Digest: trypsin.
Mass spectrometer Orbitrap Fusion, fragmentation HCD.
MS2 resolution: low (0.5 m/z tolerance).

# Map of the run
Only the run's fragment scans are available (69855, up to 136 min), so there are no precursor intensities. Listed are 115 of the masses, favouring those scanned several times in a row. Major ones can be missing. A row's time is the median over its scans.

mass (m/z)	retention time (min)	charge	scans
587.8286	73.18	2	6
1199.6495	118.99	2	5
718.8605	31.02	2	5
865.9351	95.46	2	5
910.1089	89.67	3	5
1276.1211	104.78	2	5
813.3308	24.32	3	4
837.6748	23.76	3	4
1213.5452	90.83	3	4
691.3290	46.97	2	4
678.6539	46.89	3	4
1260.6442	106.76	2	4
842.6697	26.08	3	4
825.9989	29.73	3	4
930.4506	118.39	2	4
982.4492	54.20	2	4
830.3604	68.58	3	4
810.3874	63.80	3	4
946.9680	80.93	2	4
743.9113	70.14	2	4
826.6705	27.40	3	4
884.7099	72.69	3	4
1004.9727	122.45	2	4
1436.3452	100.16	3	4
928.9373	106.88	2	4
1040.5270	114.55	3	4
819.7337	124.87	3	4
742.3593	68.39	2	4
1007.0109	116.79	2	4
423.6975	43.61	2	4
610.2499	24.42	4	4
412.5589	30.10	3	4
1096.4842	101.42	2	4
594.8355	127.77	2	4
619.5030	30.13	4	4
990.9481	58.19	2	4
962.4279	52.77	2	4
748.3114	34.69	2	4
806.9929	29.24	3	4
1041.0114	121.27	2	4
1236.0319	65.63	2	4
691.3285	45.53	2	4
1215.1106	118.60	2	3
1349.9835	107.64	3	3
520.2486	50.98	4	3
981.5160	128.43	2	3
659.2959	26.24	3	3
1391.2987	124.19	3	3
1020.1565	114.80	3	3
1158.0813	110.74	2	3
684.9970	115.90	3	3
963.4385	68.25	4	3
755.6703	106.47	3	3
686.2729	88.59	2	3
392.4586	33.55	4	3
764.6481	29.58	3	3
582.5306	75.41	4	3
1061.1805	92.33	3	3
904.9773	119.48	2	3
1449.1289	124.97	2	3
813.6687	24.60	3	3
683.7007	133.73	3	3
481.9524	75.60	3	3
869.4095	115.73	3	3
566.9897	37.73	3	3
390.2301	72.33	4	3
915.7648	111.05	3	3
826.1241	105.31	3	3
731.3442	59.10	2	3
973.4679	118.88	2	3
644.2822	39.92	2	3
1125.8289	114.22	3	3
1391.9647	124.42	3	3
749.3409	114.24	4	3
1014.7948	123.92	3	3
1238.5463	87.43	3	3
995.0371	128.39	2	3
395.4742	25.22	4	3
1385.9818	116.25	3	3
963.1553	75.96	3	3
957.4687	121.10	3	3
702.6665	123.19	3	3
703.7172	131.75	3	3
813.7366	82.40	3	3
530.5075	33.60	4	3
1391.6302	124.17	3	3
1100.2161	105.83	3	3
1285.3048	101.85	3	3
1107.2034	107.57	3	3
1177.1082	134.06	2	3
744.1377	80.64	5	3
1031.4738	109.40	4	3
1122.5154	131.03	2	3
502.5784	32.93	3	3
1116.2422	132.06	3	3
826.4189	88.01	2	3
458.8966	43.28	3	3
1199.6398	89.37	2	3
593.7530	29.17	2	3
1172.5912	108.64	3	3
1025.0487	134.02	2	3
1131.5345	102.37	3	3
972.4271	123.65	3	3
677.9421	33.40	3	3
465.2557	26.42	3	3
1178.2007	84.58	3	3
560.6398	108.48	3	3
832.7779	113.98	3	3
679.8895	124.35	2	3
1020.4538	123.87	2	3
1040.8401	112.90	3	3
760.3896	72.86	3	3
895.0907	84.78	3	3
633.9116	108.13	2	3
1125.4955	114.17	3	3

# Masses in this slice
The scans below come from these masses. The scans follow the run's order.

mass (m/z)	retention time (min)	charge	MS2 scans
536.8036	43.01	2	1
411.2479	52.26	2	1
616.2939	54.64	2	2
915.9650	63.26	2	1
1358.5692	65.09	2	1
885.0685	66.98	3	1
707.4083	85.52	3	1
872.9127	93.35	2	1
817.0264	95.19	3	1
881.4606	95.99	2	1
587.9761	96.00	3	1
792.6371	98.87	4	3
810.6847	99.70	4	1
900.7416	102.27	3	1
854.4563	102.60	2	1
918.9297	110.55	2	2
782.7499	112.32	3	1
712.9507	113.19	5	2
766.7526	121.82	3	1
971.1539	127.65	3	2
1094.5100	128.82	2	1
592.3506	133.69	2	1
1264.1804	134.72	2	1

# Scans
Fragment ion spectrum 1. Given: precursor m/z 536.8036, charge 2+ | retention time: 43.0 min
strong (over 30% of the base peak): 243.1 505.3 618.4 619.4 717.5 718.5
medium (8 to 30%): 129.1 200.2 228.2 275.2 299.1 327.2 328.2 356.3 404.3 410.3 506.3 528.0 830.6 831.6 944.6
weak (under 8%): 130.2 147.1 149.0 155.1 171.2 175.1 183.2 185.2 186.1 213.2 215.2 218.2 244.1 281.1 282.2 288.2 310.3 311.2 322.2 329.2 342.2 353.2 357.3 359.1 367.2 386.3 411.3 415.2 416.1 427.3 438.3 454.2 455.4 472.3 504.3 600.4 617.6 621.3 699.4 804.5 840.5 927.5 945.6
Explained peaks: 129.1 -> b2, 147.1 -> y1, 200.2 -> y2-H2O, 215.2 -> a3, 218.2 -> y2, 243.1 -> b3, 275.2 -> y3, 328.2 -> a4, 356.3 -> b4, 357.3 -> b4 iso1, 386.3 -> y4-H2O, 404.3 -> y4, 427.3 -> a5, 438.3 -> b5-NH3, 455.4 -> b5, 505.3 -> y5, 506.3 -> y5 iso1, 528.0 -> precursor-H2O^2, 600.4 -> y6-H2O, 618.4 -> y6, 619.4 -> y6 iso1, 699.4 -> y7-H2O, 717.5 -> y7, 718.5 -> y7 iso1, 830.6 -> y8, 831.6 -> y8 iso1, 944.6 -> y9, 945.6 -> y9 iso1
Rank 1: GANLVLTEGAK (confidence 99%)

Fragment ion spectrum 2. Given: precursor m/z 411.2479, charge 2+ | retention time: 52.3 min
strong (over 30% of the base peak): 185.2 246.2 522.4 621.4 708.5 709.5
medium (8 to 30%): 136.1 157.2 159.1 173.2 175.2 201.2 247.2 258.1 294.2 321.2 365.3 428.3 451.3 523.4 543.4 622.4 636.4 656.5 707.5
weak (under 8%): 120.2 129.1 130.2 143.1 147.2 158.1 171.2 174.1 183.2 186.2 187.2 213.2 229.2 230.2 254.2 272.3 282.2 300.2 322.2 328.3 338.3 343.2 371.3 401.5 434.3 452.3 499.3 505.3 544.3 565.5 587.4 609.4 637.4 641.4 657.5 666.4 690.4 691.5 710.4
Explained peaks: 136.1 -> imm(Y), 157.2 -> y1-H2O, 173.2 -> a2, 175.2 -> y1, 183.2 -> b2-H2O, 201.2 -> b2, 272.3 -> a3, 282.2 -> b3-H2O, 300.2 -> b3, 321.2 -> y2-NH3, 338.3 -> y2, 371.3 -> b4, 434.3 -> y3-NH3, 451.3 -> y3, 452.3 -> y3 iso1, 505.3 -> y4-NH3, 522.4 -> y4, 523.4 -> y4 iso1, 621.4 -> y5, 622.4 -> y5 iso1, 690.4 -> y6-H2O, 708.5 -> y6, 709.5 -> y6 iso1
Rank 1: ISVALYR (confidence 99%)

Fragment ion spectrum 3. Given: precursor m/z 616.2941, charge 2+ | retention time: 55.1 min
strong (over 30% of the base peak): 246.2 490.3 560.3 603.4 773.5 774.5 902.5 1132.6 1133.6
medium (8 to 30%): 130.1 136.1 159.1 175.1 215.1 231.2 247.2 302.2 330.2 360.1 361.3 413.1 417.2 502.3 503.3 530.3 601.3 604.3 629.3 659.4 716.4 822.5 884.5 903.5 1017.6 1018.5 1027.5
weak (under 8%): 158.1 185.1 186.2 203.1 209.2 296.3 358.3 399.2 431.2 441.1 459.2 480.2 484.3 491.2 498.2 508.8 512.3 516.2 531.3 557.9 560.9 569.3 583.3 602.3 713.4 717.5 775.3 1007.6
Explained peaks: 158.1 -> y1-NH3, 175.1 -> y1, 215.1 -> b2, 246.2 -> y2, 302.2 -> a3, 330.2 -> b3, 361.3 -> y3, 431.2 -> a4, 441.1 -> b4-H2O, 459.2 -> b4, 490.3 -> y4, 491.2 -> y4 iso1, 498.2 -> b5-H2O, 516.2 -> b5, 601.3 -> a6, 603.4 -> y5, 604.3 -> y5 iso1, 629.3 -> b6, 716.4 -> y6, 717.5 -> y6 iso1, 773.5 -> y7, 774.5 -> y7 iso1, 884.5 -> y8-H2O, 902.5 -> y8, 903.5 -> y8 iso1, 1017.6 -> y9, 1018.5 -> y9 iso1, 1132.6 -> y10, 1133.6 -> y10 iso1
Rank 1: VN(deam)DEGIIEDAR (confidence 99%)

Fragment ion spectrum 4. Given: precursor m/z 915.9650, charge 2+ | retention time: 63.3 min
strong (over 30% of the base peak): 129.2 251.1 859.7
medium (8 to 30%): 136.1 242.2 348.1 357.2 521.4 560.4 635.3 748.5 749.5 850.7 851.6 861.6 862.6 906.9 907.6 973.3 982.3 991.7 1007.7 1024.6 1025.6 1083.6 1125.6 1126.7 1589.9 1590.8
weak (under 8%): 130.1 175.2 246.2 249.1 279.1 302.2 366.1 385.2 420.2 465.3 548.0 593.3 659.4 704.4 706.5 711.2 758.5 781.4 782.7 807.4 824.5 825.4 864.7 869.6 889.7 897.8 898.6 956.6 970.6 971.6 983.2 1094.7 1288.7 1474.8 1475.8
Explained peaks: 136.1 -> imm(Y), 175.2 -> y1, 242.2 -> b2, 302.2 -> y3-NH3, 357.2 -> b3, 420.2 -> y4, 521.4 -> y5, 635.3 -> y6, 706.5 -> b6, 748.5 -> y7, 749.5 -> y7 iso1, 807.4 -> b7, 859.7 -> y15^2, 861.6 -> y8, 862.6 -> y8 iso1, 906.9 -> precursor-H2O^2, 970.6 -> b8, 1024.6 -> y9, 1025.6 -> y9 iso1, 1083.6 -> b9, 1125.6 -> y10, 1126.7 -> y10 iso1, 1288.7 -> y11, 1474.8 -> y13, 1475.8 -> y13 iso1, 1589.9 -> y14, 1590.8 -> y14 iso1
Rank 1: IKN(deam)GEYTYIINTTSGR (confidence 99%)

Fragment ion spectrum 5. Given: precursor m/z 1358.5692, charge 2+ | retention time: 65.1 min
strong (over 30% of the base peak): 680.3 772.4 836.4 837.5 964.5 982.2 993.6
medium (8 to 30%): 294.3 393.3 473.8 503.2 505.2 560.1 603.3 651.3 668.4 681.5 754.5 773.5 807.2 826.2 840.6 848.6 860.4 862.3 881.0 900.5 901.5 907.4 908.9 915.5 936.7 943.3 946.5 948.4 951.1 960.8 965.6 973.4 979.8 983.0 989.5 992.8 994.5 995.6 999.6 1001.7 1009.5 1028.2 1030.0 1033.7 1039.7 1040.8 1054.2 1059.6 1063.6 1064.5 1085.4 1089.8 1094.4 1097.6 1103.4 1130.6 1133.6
Explained peaks: 294.3 -> y2, 393.3 -> y3, 505.2 -> b5, 603.3 -> b6-NH3, 668.4 -> y6, 836.4 -> y8, 837.5 -> y8 iso1, 848.6 -> b8, 907.4 -> y9, 946.5 -> b9-NH3 or y10-H2O, 964.5 -> y10, 965.6 -> y10 iso1, 1063.6 -> y11
Rank 1: NVGSFDNNDENVGSGM[+15.9949]VGAPACGDVM[+15.9949]K (confidence 90%)

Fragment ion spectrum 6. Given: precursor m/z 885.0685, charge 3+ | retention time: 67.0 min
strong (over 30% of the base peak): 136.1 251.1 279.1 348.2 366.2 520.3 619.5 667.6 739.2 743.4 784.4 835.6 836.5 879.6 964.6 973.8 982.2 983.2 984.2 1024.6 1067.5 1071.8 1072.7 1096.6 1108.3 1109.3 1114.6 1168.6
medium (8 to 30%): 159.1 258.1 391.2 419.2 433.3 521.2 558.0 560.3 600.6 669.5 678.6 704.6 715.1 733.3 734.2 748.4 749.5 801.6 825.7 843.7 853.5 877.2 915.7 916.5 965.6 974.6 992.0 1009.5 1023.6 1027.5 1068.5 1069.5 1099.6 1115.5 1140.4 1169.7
Explained peaks: 159.1 -> imm(W), 433.3 -> y4, 520.3 -> y5, 521.2 -> y5 iso1, 558.0 -> b12^2, 619.5 -> y6, 669.5 -> b14-H2O^2, 678.6 -> b14^2, 704.6 -> y13-H2O^2, 748.4 -> y7, 784.4 -> b9, 835.6 -> y8, 836.5 -> y8 iso1, 964.6 -> y9, 965.6 -> y9 iso1, 1009.5 -> b11-H2O, 1027.5 -> b11, 1067.5 -> y10, 1068.5 -> y10 iso1, 1096.6 -> b12-H2O, 1114.6 -> b12, 1115.5 -> b12 iso1, 1168.6 -> y11, 1169.7 -> y11 iso1
Rank 1: VSGGSTHGTWGSLQETCESEVSGTQK isolated at M+1 (confidence 90%)

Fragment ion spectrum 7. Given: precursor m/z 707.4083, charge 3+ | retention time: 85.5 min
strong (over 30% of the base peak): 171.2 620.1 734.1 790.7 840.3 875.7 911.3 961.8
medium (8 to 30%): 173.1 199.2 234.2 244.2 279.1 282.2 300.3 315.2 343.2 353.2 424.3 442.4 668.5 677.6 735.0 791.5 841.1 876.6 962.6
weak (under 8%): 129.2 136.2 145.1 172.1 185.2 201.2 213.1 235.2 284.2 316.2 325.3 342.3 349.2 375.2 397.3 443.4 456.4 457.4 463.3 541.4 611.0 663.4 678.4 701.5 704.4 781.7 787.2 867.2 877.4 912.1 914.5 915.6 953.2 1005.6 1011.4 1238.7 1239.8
Explained peaks: 129.2 -> y1-H2O, 171.2 -> a2, 199.2 -> b2, 234.2 -> y2, 282.2 -> b3-H2O, 300.3 -> b3, 343.2 -> a4, 349.2 -> y3, 424.3 -> b5-H2O, 442.4 -> b5, 443.4 -> b5 iso1, 463.3 -> y4, 541.4 -> b6, 620.1 -> y12^2, 668.5 -> y13-H2O^2 or y20-H2O^3, 677.6 -> y13^2, 704.4 -> y7, 734.1 -> y14^2, 790.7 -> y15^2, 840.3 -> y16^2, 875.7 -> y17^2, 911.3 -> y18^2, 914.5 -> y9, 915.6 -> y9 iso1, 961.8 -> y19^2, 1011.4 -> y20^2, 1238.7 -> y12, 1239.8 -> y12 iso1
Rank 1: VVTAAVILDPARPIAGLNDSK (confidence 99%)

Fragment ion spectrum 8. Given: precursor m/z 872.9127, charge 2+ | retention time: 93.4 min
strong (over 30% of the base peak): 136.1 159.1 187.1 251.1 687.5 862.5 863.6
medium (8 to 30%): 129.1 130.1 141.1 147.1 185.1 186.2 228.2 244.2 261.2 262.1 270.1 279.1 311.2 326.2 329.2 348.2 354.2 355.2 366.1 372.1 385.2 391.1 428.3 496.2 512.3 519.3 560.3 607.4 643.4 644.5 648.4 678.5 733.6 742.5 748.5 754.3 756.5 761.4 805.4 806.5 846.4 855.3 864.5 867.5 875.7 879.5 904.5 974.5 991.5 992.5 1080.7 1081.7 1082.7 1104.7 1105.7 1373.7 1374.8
Explained peaks: 159.1 -> a2, 187.1 -> b2, 244.2 -> b3, 261.2 -> y2-NH3, 354.2 -> b4-H2O, 355.2 -> b4-NH3, 372.1 -> b4, 391.1 -> y3, 519.3 -> y4, 648.4 -> y5, 687.5 -> y12^2, 754.3 -> b8, 761.4 -> y6, 862.5 -> y7, 863.6 -> precursor-H2O^2, 974.5 -> y8-NH3, 991.5 -> y8, 992.5 -> y8 iso1, 1104.7 -> y9, 1105.7 -> y9 iso1, 1373.7 -> y12, 1374.8 -> y12 iso1
Rank 1: GEGQPGDIETLEQLCR (confidence 90%)

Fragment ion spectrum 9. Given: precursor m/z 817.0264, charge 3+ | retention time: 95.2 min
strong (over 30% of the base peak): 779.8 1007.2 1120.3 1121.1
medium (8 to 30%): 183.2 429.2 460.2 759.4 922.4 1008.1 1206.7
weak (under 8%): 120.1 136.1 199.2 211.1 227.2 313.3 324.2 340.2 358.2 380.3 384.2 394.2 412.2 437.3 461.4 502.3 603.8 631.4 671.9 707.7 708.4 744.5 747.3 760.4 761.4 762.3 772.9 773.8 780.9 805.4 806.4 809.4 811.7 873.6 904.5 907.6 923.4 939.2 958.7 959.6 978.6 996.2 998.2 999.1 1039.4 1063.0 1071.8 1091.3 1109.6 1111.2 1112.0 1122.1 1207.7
Explained peaks: 120.1 -> imm(F), 136.1 -> imm(Y), 183.2 -> a2, 211.1 -> b2, 380.3 -> y7^2, 437.3 -> b4, 460.2 -> y4, 461.4 -> y4 iso1, 759.4 -> y7, 760.4 -> y7 iso1, 873.6 -> y15^2, 904.5 -> y8-H2O, 922.4 -> y8, 923.4 -> y8 iso1, 958.7 -> y17^2, 1007.2 -> y18^2, 1120.3 -> y20^2
Rank 1: LPPEPGLSDSYSFDYPSDMGPR with a sodium ion in place of a proton (+21.982 Da) (unlocalised) (confidence 40%)

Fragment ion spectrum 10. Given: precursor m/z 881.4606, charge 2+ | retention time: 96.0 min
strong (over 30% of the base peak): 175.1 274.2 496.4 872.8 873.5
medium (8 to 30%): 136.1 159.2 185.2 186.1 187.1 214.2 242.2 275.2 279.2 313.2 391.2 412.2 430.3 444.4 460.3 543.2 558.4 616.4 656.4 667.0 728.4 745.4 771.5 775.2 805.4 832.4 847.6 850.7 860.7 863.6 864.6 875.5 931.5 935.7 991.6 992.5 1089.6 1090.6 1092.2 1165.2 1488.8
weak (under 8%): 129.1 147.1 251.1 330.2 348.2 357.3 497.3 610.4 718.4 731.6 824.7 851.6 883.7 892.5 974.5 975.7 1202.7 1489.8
Explained peaks: 175.1 -> y1, 186.1 -> a2, 214.2 -> b2, 274.2 -> y2, 412.2 -> b4-H2O, 430.3 -> b4, 460.3 -> y4, 496.4 -> y8^2, 543.2 -> b5, 610.4 -> y10^2, 616.4 -> y5, 656.4 -> b6, 667.0 -> y11^2, 728.4 -> y6-NH3, 731.6 -> y12^2, 745.4 -> y6, 771.5 -> b7, 775.2 -> y13^2, 824.7 -> y14^2, 872.8 -> precursor-H2O^2, 875.5 -> y7-NH3, 892.5 -> y7, 974.5 -> y8-NH3, 991.6 -> y8, 992.5 -> y8 iso1, 1089.6 -> y9-NH3, 1090.6 -> y9-NH3 iso1, 1202.7 -> y10-NH3, 1488.8 -> b13, 1489.8 -> b13 iso1
Rank 1: NVSELLDVFERGEVR (confidence 99%)

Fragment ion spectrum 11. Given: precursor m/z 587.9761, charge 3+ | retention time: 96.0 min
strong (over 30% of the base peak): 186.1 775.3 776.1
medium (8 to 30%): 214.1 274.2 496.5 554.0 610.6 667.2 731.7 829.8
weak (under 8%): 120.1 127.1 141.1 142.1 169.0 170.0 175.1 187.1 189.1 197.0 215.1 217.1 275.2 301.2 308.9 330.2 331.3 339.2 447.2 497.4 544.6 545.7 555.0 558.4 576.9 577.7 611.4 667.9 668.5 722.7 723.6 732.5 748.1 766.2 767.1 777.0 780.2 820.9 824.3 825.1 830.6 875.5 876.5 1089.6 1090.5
The same neutral mass as scan 10, in a different charge state and at about the same time. The peaks in common include that scan's b2, y1, y2, y8^2, y10^2, y11^2, y12^2 and y13^2.
Explained peaks: 175.1 -> y1, 186.1 -> a2, 214.1 -> b2, 274.2 -> y2, 496.5 -> y8^2, 554.0 -> y9^2, 610.6 -> y10^2, 667.2 -> y11^2, 731.7 -> y12^2, 775.3 -> y13^2, 875.5 -> y7-NH3, 876.5 -> y7-NH3 iso1, 1089.6 -> y9-NH3
Rank 1: NVSELLDVFERGEVR (confidence 99%)

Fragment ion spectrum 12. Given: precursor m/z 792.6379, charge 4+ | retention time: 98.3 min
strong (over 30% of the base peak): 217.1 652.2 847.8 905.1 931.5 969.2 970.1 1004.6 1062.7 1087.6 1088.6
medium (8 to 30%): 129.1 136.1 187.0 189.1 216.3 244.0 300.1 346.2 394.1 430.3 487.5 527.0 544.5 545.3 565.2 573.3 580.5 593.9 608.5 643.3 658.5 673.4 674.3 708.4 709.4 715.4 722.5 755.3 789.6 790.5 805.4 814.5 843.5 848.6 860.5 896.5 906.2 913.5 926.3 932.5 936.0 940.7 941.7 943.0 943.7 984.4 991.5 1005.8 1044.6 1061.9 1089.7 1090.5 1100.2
Explained peaks: 136.1 -> imm(Y), 189.1 -> a2, 217.1 -> b2, 346.2 -> b3, 487.5 -> y4, 544.5 -> y10^2, 580.5 -> b11^2, 608.5 -> y11^2, 652.2 -> y12^2, 673.4 -> y6, 843.5 -> y8, 847.8 -> y15^2, 860.5 -> b8, 905.1 -> y16^2, 913.5 -> b9-H2O, 931.5 -> b9, 932.5 -> b9 iso1, 940.7 -> y17^2, 969.2 -> y18^2, 1004.6 -> y19^2, 1044.6 -> b10, 1087.6 -> y10
Rank 1: SEESDKIAALDAGADDYLSKPFGIGELQAR isolated at M+1 (confidence 40%); alternatively SEESDKIAALDAGADDYLSKPFGIGELQ(deam)AR (confidence 5%)

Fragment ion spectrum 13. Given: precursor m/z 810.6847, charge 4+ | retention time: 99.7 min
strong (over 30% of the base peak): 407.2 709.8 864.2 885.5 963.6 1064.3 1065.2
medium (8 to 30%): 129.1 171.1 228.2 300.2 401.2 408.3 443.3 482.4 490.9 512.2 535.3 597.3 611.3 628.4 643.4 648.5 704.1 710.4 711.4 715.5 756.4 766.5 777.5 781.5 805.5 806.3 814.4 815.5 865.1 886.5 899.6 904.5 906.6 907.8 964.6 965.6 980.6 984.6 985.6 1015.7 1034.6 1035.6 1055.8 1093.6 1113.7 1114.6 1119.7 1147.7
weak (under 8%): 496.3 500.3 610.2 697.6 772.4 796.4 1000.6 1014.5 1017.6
Explained peaks: 407.2 -> y4, 408.3 -> y4 iso1, 443.3 -> b9^2, 482.4 -> y9^2, 535.3 -> y5, 611.3 -> b6-NH3, 628.4 -> b6, 648.5 -> y6, 709.8 -> y21^3, 715.5 -> b7, 777.5 -> y7, 796.4 -> b8-H2O, 814.4 -> b8, 864.2 -> y17^2, 885.5 -> b9, 886.5 -> b9 iso1, 906.6 -> y8, 907.8 -> y18^2, 963.6 -> y9, 964.6 -> y9 iso1, 984.6 -> b10, 985.6 -> b10 iso1, 1015.7 -> y20^2, 1017.6 -> y10-NH3, 1034.6 -> y10, 1035.6 -> y10 iso1, 1064.3 -> y21^2, 1113.7 -> b11, 1114.6 -> b11 iso1, 1119.7 -> y22-H2O^2, 1147.7 -> y11
Rank 1: GKTDLISVAVEPTDSPVIAQALAGEEIKPGPH (confidence 99%)

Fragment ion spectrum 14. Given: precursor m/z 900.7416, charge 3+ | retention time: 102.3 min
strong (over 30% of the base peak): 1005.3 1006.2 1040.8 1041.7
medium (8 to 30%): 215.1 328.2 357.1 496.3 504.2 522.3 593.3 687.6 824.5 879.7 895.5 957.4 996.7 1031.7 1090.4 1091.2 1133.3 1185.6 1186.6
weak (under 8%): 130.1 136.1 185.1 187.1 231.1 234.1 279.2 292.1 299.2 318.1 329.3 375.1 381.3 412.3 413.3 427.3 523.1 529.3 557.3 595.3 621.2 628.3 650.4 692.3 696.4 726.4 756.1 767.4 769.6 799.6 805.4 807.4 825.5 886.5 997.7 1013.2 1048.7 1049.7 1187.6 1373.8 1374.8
Explained peaks: 130.1 -> y1-NH3, 231.1 -> b2, 234.1 -> y2, 318.1 -> b3, 357.1 -> b4-H2O, 375.1 -> b4, 381.3 -> y3, 496.3 -> y4, 504.2 -> b5-H2O, 522.3 -> b5, 523.1 -> b5 iso1, 593.3 -> y11^2 or a6, 595.3 -> y5, 621.2 -> b6, 692.3 -> b7, 824.5 -> y23^3, 886.5 -> y8, 957.4 -> y9, 1005.3 -> y18^2, 1031.7 -> y19-H2O^2, 1040.8 -> y19^2, 1090.4 -> y20^2, 1185.6 -> y11, 1186.6 -> y11 iso1
Rank 1: DDSGM(ox)VAPSNIFHQPMASGFVDFSK (confidence 99%)

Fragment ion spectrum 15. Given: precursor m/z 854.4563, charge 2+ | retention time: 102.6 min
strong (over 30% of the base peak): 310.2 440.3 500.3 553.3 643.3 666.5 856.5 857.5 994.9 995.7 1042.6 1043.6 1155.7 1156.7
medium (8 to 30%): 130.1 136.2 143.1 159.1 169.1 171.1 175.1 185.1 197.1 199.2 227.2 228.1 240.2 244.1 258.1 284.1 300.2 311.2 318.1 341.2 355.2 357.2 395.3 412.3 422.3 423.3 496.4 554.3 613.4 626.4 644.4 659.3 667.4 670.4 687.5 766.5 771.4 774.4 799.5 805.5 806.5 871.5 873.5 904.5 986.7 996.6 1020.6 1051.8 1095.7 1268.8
Explained peaks: 159.1 -> imm(W), 175.1 -> y1, 244.1 -> b3, 341.2 -> b4, 412.3 -> a5, 422.3 -> b5-H2O, 440.3 -> b5, 500.3 -> y4, 553.3 -> b6, 554.3 -> b6 iso1, 613.4 -> y5, 666.5 -> b7, 667.4 -> b7 iso1, 670.4 -> y6, 799.5 -> y7, 856.5 -> y8, 857.5 -> y8 iso1, 1020.6 -> b10-H2O, 1042.6 -> y9, 1043.6 -> y9 iso1, 1095.7 -> b11, 1155.7 -> y10, 1156.7 -> y10 iso1, 1268.8 -> y11
Rank 1: AGDPVILWGEGLPVER (confidence 99%)

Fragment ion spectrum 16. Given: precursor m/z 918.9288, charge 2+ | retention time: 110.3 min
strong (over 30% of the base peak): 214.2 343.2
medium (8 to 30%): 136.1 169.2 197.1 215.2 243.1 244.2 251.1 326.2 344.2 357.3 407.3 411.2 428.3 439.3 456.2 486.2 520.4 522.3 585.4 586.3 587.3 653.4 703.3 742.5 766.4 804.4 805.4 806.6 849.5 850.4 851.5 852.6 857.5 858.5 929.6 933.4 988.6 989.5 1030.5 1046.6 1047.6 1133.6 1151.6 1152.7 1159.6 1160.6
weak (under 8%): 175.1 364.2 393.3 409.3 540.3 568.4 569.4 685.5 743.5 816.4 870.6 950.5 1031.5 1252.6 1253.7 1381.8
Explained peaks: 136.1 -> imm(Y), 197.1 -> b2-NH3, 214.2 -> b2, 326.2 -> b3-NH3, 343.2 -> b3, 428.3 -> a4, 439.3 -> b4-NH3, 456.2 -> b4, 585.4 -> b5, 586.3 -> y5, 587.3 -> y5 iso1, 685.5 -> y6, 742.5 -> y7, 743.5 -> y7 iso1, 849.5 -> b7, 857.5 -> y8, 988.6 -> y9, 989.5 -> y9 iso1, 1151.6 -> y10, 1152.7 -> y10 iso1, 1252.6 -> y11, 1381.8 -> y12
Rank 1: VNEIETYMDGVHLICT (confidence 90%)

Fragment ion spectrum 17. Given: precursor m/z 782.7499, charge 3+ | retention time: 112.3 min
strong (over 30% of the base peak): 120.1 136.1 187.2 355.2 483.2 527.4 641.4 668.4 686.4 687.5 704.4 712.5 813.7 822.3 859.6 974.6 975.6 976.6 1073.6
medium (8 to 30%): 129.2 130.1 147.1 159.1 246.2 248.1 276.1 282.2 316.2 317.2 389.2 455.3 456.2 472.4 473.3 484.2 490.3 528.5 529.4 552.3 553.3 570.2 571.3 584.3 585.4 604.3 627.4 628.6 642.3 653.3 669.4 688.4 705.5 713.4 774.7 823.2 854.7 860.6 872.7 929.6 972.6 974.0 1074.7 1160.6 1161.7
Explained peaks: 120.1 -> imm(F), 129.2 -> y1-H2O, 130.1 -> y1-NH3, 147.1 -> y1, 159.1 -> y3^2, 246.2 -> y2, 248.1 -> a2, 276.1 -> b2, 317.2 -> y3, 389.2 -> b3, 472.4 -> b4-H2O, 473.3 -> b4-NH3, 490.3 -> b4, 527.4 -> y5, 528.5 -> y5 iso1, 585.4 -> b5-H2O, 628.6 -> b12-H2O^2, 641.4 -> y6, 686.4 -> b6-H2O, 704.4 -> b6, 712.5 -> y7, 713.4 -> y7 iso1, 822.3 -> y16^2, 859.6 -> y8, 860.6 -> y8 iso1, 872.7 -> y17^2, 929.6 -> b9, 974.6 -> y9, 1073.6 -> y10, 1074.7 -> y10 iso1, 1160.6 -> y11
Rank 1: QFLTLTPAGEQSVDFANPLAVK (confidence 99%)

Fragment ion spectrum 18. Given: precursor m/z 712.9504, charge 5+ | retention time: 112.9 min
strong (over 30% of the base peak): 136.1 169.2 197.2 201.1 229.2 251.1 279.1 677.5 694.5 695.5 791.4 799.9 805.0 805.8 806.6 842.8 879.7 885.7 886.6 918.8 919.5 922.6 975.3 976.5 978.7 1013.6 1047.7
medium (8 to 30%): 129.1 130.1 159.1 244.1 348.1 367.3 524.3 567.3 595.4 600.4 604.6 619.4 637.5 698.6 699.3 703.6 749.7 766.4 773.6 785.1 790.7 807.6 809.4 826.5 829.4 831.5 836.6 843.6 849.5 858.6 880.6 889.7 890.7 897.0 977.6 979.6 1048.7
Explained peaks: 129.1 -> y1-H2O, 201.1 -> a2, 229.2 -> b2, 524.3 -> b5, 619.4 -> y7, 637.5 -> b6, 694.5 -> b7, 766.4 -> y8, 773.6 -> b22^3, 842.8 -> y24^3, 879.7 -> y9, 880.6 -> y9 iso1, 885.7 -> y25^3, 918.8 -> y26^3, 922.6 -> y18^2, 975.3 -> y28^3, 976.5 -> y10, 977.6 -> y10 iso1, 1047.7 -> y20^2
Rank 1: VEVPVLGIVENMSVHICSNCGHHEPIFGTGGAEK isolated at M+1 (confidence 90%)

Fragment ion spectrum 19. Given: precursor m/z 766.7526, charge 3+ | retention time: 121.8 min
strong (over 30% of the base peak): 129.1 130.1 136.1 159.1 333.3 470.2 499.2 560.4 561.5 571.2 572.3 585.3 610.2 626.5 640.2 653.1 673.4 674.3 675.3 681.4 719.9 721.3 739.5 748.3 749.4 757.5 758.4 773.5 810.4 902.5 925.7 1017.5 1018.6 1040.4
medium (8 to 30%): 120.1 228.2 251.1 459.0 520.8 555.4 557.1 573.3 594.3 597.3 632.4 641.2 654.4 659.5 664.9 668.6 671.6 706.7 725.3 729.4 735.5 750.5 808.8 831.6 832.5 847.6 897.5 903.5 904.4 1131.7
Explained peaks: 129.1 -> y1-H2O, 228.2 -> b2, 333.3 -> y3, 520.8 -> b10^2, 555.4 -> b5, 561.5 -> y5, 626.5 -> b6, 632.4 -> b12-H2O^2, 674.3 -> y6, 675.3 -> y6 iso1, 739.5 -> b7, 773.5 -> y7, 810.4 -> b8, 897.5 -> a9, 902.5 -> y8, 903.5 -> y8 iso1, 925.7 -> b9, 1017.5 -> y9, 1018.6 -> y9 iso1, 1040.4 -> b10
Rank 1: VKIDVAIADDQLDEVIDIVSK (confidence 99%)

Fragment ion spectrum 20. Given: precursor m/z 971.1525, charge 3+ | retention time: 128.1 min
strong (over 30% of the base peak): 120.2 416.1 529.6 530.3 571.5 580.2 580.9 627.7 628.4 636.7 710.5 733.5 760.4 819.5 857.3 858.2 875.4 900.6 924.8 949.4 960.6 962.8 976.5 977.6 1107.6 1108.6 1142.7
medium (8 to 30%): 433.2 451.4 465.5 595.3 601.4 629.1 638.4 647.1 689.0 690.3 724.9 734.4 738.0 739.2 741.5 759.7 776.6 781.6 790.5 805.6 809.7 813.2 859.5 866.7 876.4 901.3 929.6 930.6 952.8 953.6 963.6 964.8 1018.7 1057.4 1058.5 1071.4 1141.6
Explained peaks: 120.2 -> imm(F), 724.9 -> y13-H2O^2, 741.5 -> b8-H2O, 809.7 -> y7, 875.4 -> b25^3, 976.5 -> y17^2, 1058.5 -> b11, 1141.6 -> b12-H2O
Rank 1: LAGTGEMVAEVTERAMRGELDFTASLR isolated at M+1 (confidence 70%)

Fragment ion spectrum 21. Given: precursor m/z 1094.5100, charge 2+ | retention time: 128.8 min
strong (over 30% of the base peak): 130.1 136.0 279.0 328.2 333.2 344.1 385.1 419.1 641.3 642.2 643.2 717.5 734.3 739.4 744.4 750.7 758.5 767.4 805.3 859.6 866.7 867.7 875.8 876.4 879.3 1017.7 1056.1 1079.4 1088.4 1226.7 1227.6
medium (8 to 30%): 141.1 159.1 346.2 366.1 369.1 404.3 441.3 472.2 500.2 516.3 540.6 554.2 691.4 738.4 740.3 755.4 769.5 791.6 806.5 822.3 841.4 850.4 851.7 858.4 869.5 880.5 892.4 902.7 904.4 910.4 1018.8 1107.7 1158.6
Explained peaks: no ion series assigned
Rank 1: none found

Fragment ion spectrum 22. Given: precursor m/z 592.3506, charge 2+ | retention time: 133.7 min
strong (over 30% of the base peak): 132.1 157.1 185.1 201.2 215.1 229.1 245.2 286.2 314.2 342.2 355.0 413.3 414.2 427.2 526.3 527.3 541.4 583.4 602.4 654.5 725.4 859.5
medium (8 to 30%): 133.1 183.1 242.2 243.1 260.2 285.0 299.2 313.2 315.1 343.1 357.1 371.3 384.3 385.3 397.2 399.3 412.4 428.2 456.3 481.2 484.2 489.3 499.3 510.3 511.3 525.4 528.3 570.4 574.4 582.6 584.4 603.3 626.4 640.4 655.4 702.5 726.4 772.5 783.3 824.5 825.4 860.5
Explained peaks: 132.1 -> y1, 157.1 -> a2, 185.1 -> b2, 245.2 -> y2, 286.2 -> a3, 314.2 -> b3, 385.3 -> a4, 413.3 -> b4, 526.3 -> b5, 583.4 -> precursor-H2O^2, 626.4 -> a6, 640.4 -> y6-H2O, 654.5 -> b6, 725.4 -> b7, 726.4 -> b7 iso1, 824.5 -> b8
Rank 1: ALEVLQAVDLI (confidence 99%)

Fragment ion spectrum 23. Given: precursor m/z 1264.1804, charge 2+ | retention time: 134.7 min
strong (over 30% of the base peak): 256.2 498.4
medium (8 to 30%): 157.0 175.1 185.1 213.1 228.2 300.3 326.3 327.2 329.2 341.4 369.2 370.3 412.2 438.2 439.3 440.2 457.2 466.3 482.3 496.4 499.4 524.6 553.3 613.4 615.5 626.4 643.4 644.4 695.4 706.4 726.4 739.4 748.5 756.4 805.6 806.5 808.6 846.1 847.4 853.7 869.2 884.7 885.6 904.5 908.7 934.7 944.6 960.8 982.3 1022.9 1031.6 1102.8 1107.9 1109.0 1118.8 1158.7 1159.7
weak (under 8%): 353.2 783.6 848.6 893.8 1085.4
Explained peaks: 157.0 -> y1-H2O or a2, 175.1 -> y1, 185.1 -> b2, 228.2 -> a3, 256.2 -> b3, 341.4 -> a4, 369.2 -> b4, 466.3 -> b5-NH3, 498.4 -> y4, 499.4 -> y4 iso1, 613.4 -> y5, 695.4 -> b7, 726.4 -> y6, 808.6 -> b8, 884.7 -> y8, 904.5 -> b9-NH3, 1031.6 -> y9
Rank 1: ALAINPDILLM(ox)DEAFSALDPLIR (confidence 99%)

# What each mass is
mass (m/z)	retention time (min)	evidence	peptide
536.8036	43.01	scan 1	GANLVLTEGAK
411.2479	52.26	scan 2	ISVALYR
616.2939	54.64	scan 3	VN(deam)DEGIIEDAR
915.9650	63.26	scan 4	IKN(deam)GEYTYIINTTSGR
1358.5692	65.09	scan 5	NVGSFDNNDENVGSGM[+15.9949]VGAPACGDVM[+15.9949]K
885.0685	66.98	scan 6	VSGGSTHGTWGSLQETCESEVSGTQK isolated at M+1
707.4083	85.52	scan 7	VVTAAVILDPARPIAGLNDSK
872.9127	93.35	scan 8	GEGQPGDIETLEQLCR
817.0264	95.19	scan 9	LPPEPGLSDSYSFDYPSDMGPR with a sodium ion in place of a proton (+21.982 Da); the site is not settled (only a guess)
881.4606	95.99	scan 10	NVSELLDVFERGEVR
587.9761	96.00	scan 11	NVSELLDVFERGEVR
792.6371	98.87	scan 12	SEESDKIAALDAGADDYLSKPFGIGELQAR isolated at M+1 (only a guess)
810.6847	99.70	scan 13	GKTDLISVAVEPTDSPVIAQALAGEEIKPGPH
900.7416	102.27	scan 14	DDSGM(ox)VAPSNIFHQPMASGFVDFSK
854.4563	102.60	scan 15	AGDPVILWGEGLPVER
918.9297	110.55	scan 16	VNEIETYMDGVHLICT
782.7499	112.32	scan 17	QFLTLTPAGEQSVDFANPLAVK
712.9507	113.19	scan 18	VEVPVLGIVENMSVHICSNCGHHEPIFGTGGAEK isolated at M+1
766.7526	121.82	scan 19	VKIDVAIADDQLDEVIDIVSK
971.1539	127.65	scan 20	LAGTGEMVAEVTERAMRGELDFTASLR isolated at M+1 (uncertain)
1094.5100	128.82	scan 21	unassigned
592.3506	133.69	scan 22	ALEVLQAVDLI
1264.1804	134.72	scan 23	ALAINPDILLM(ox)DEAFSALDPLIR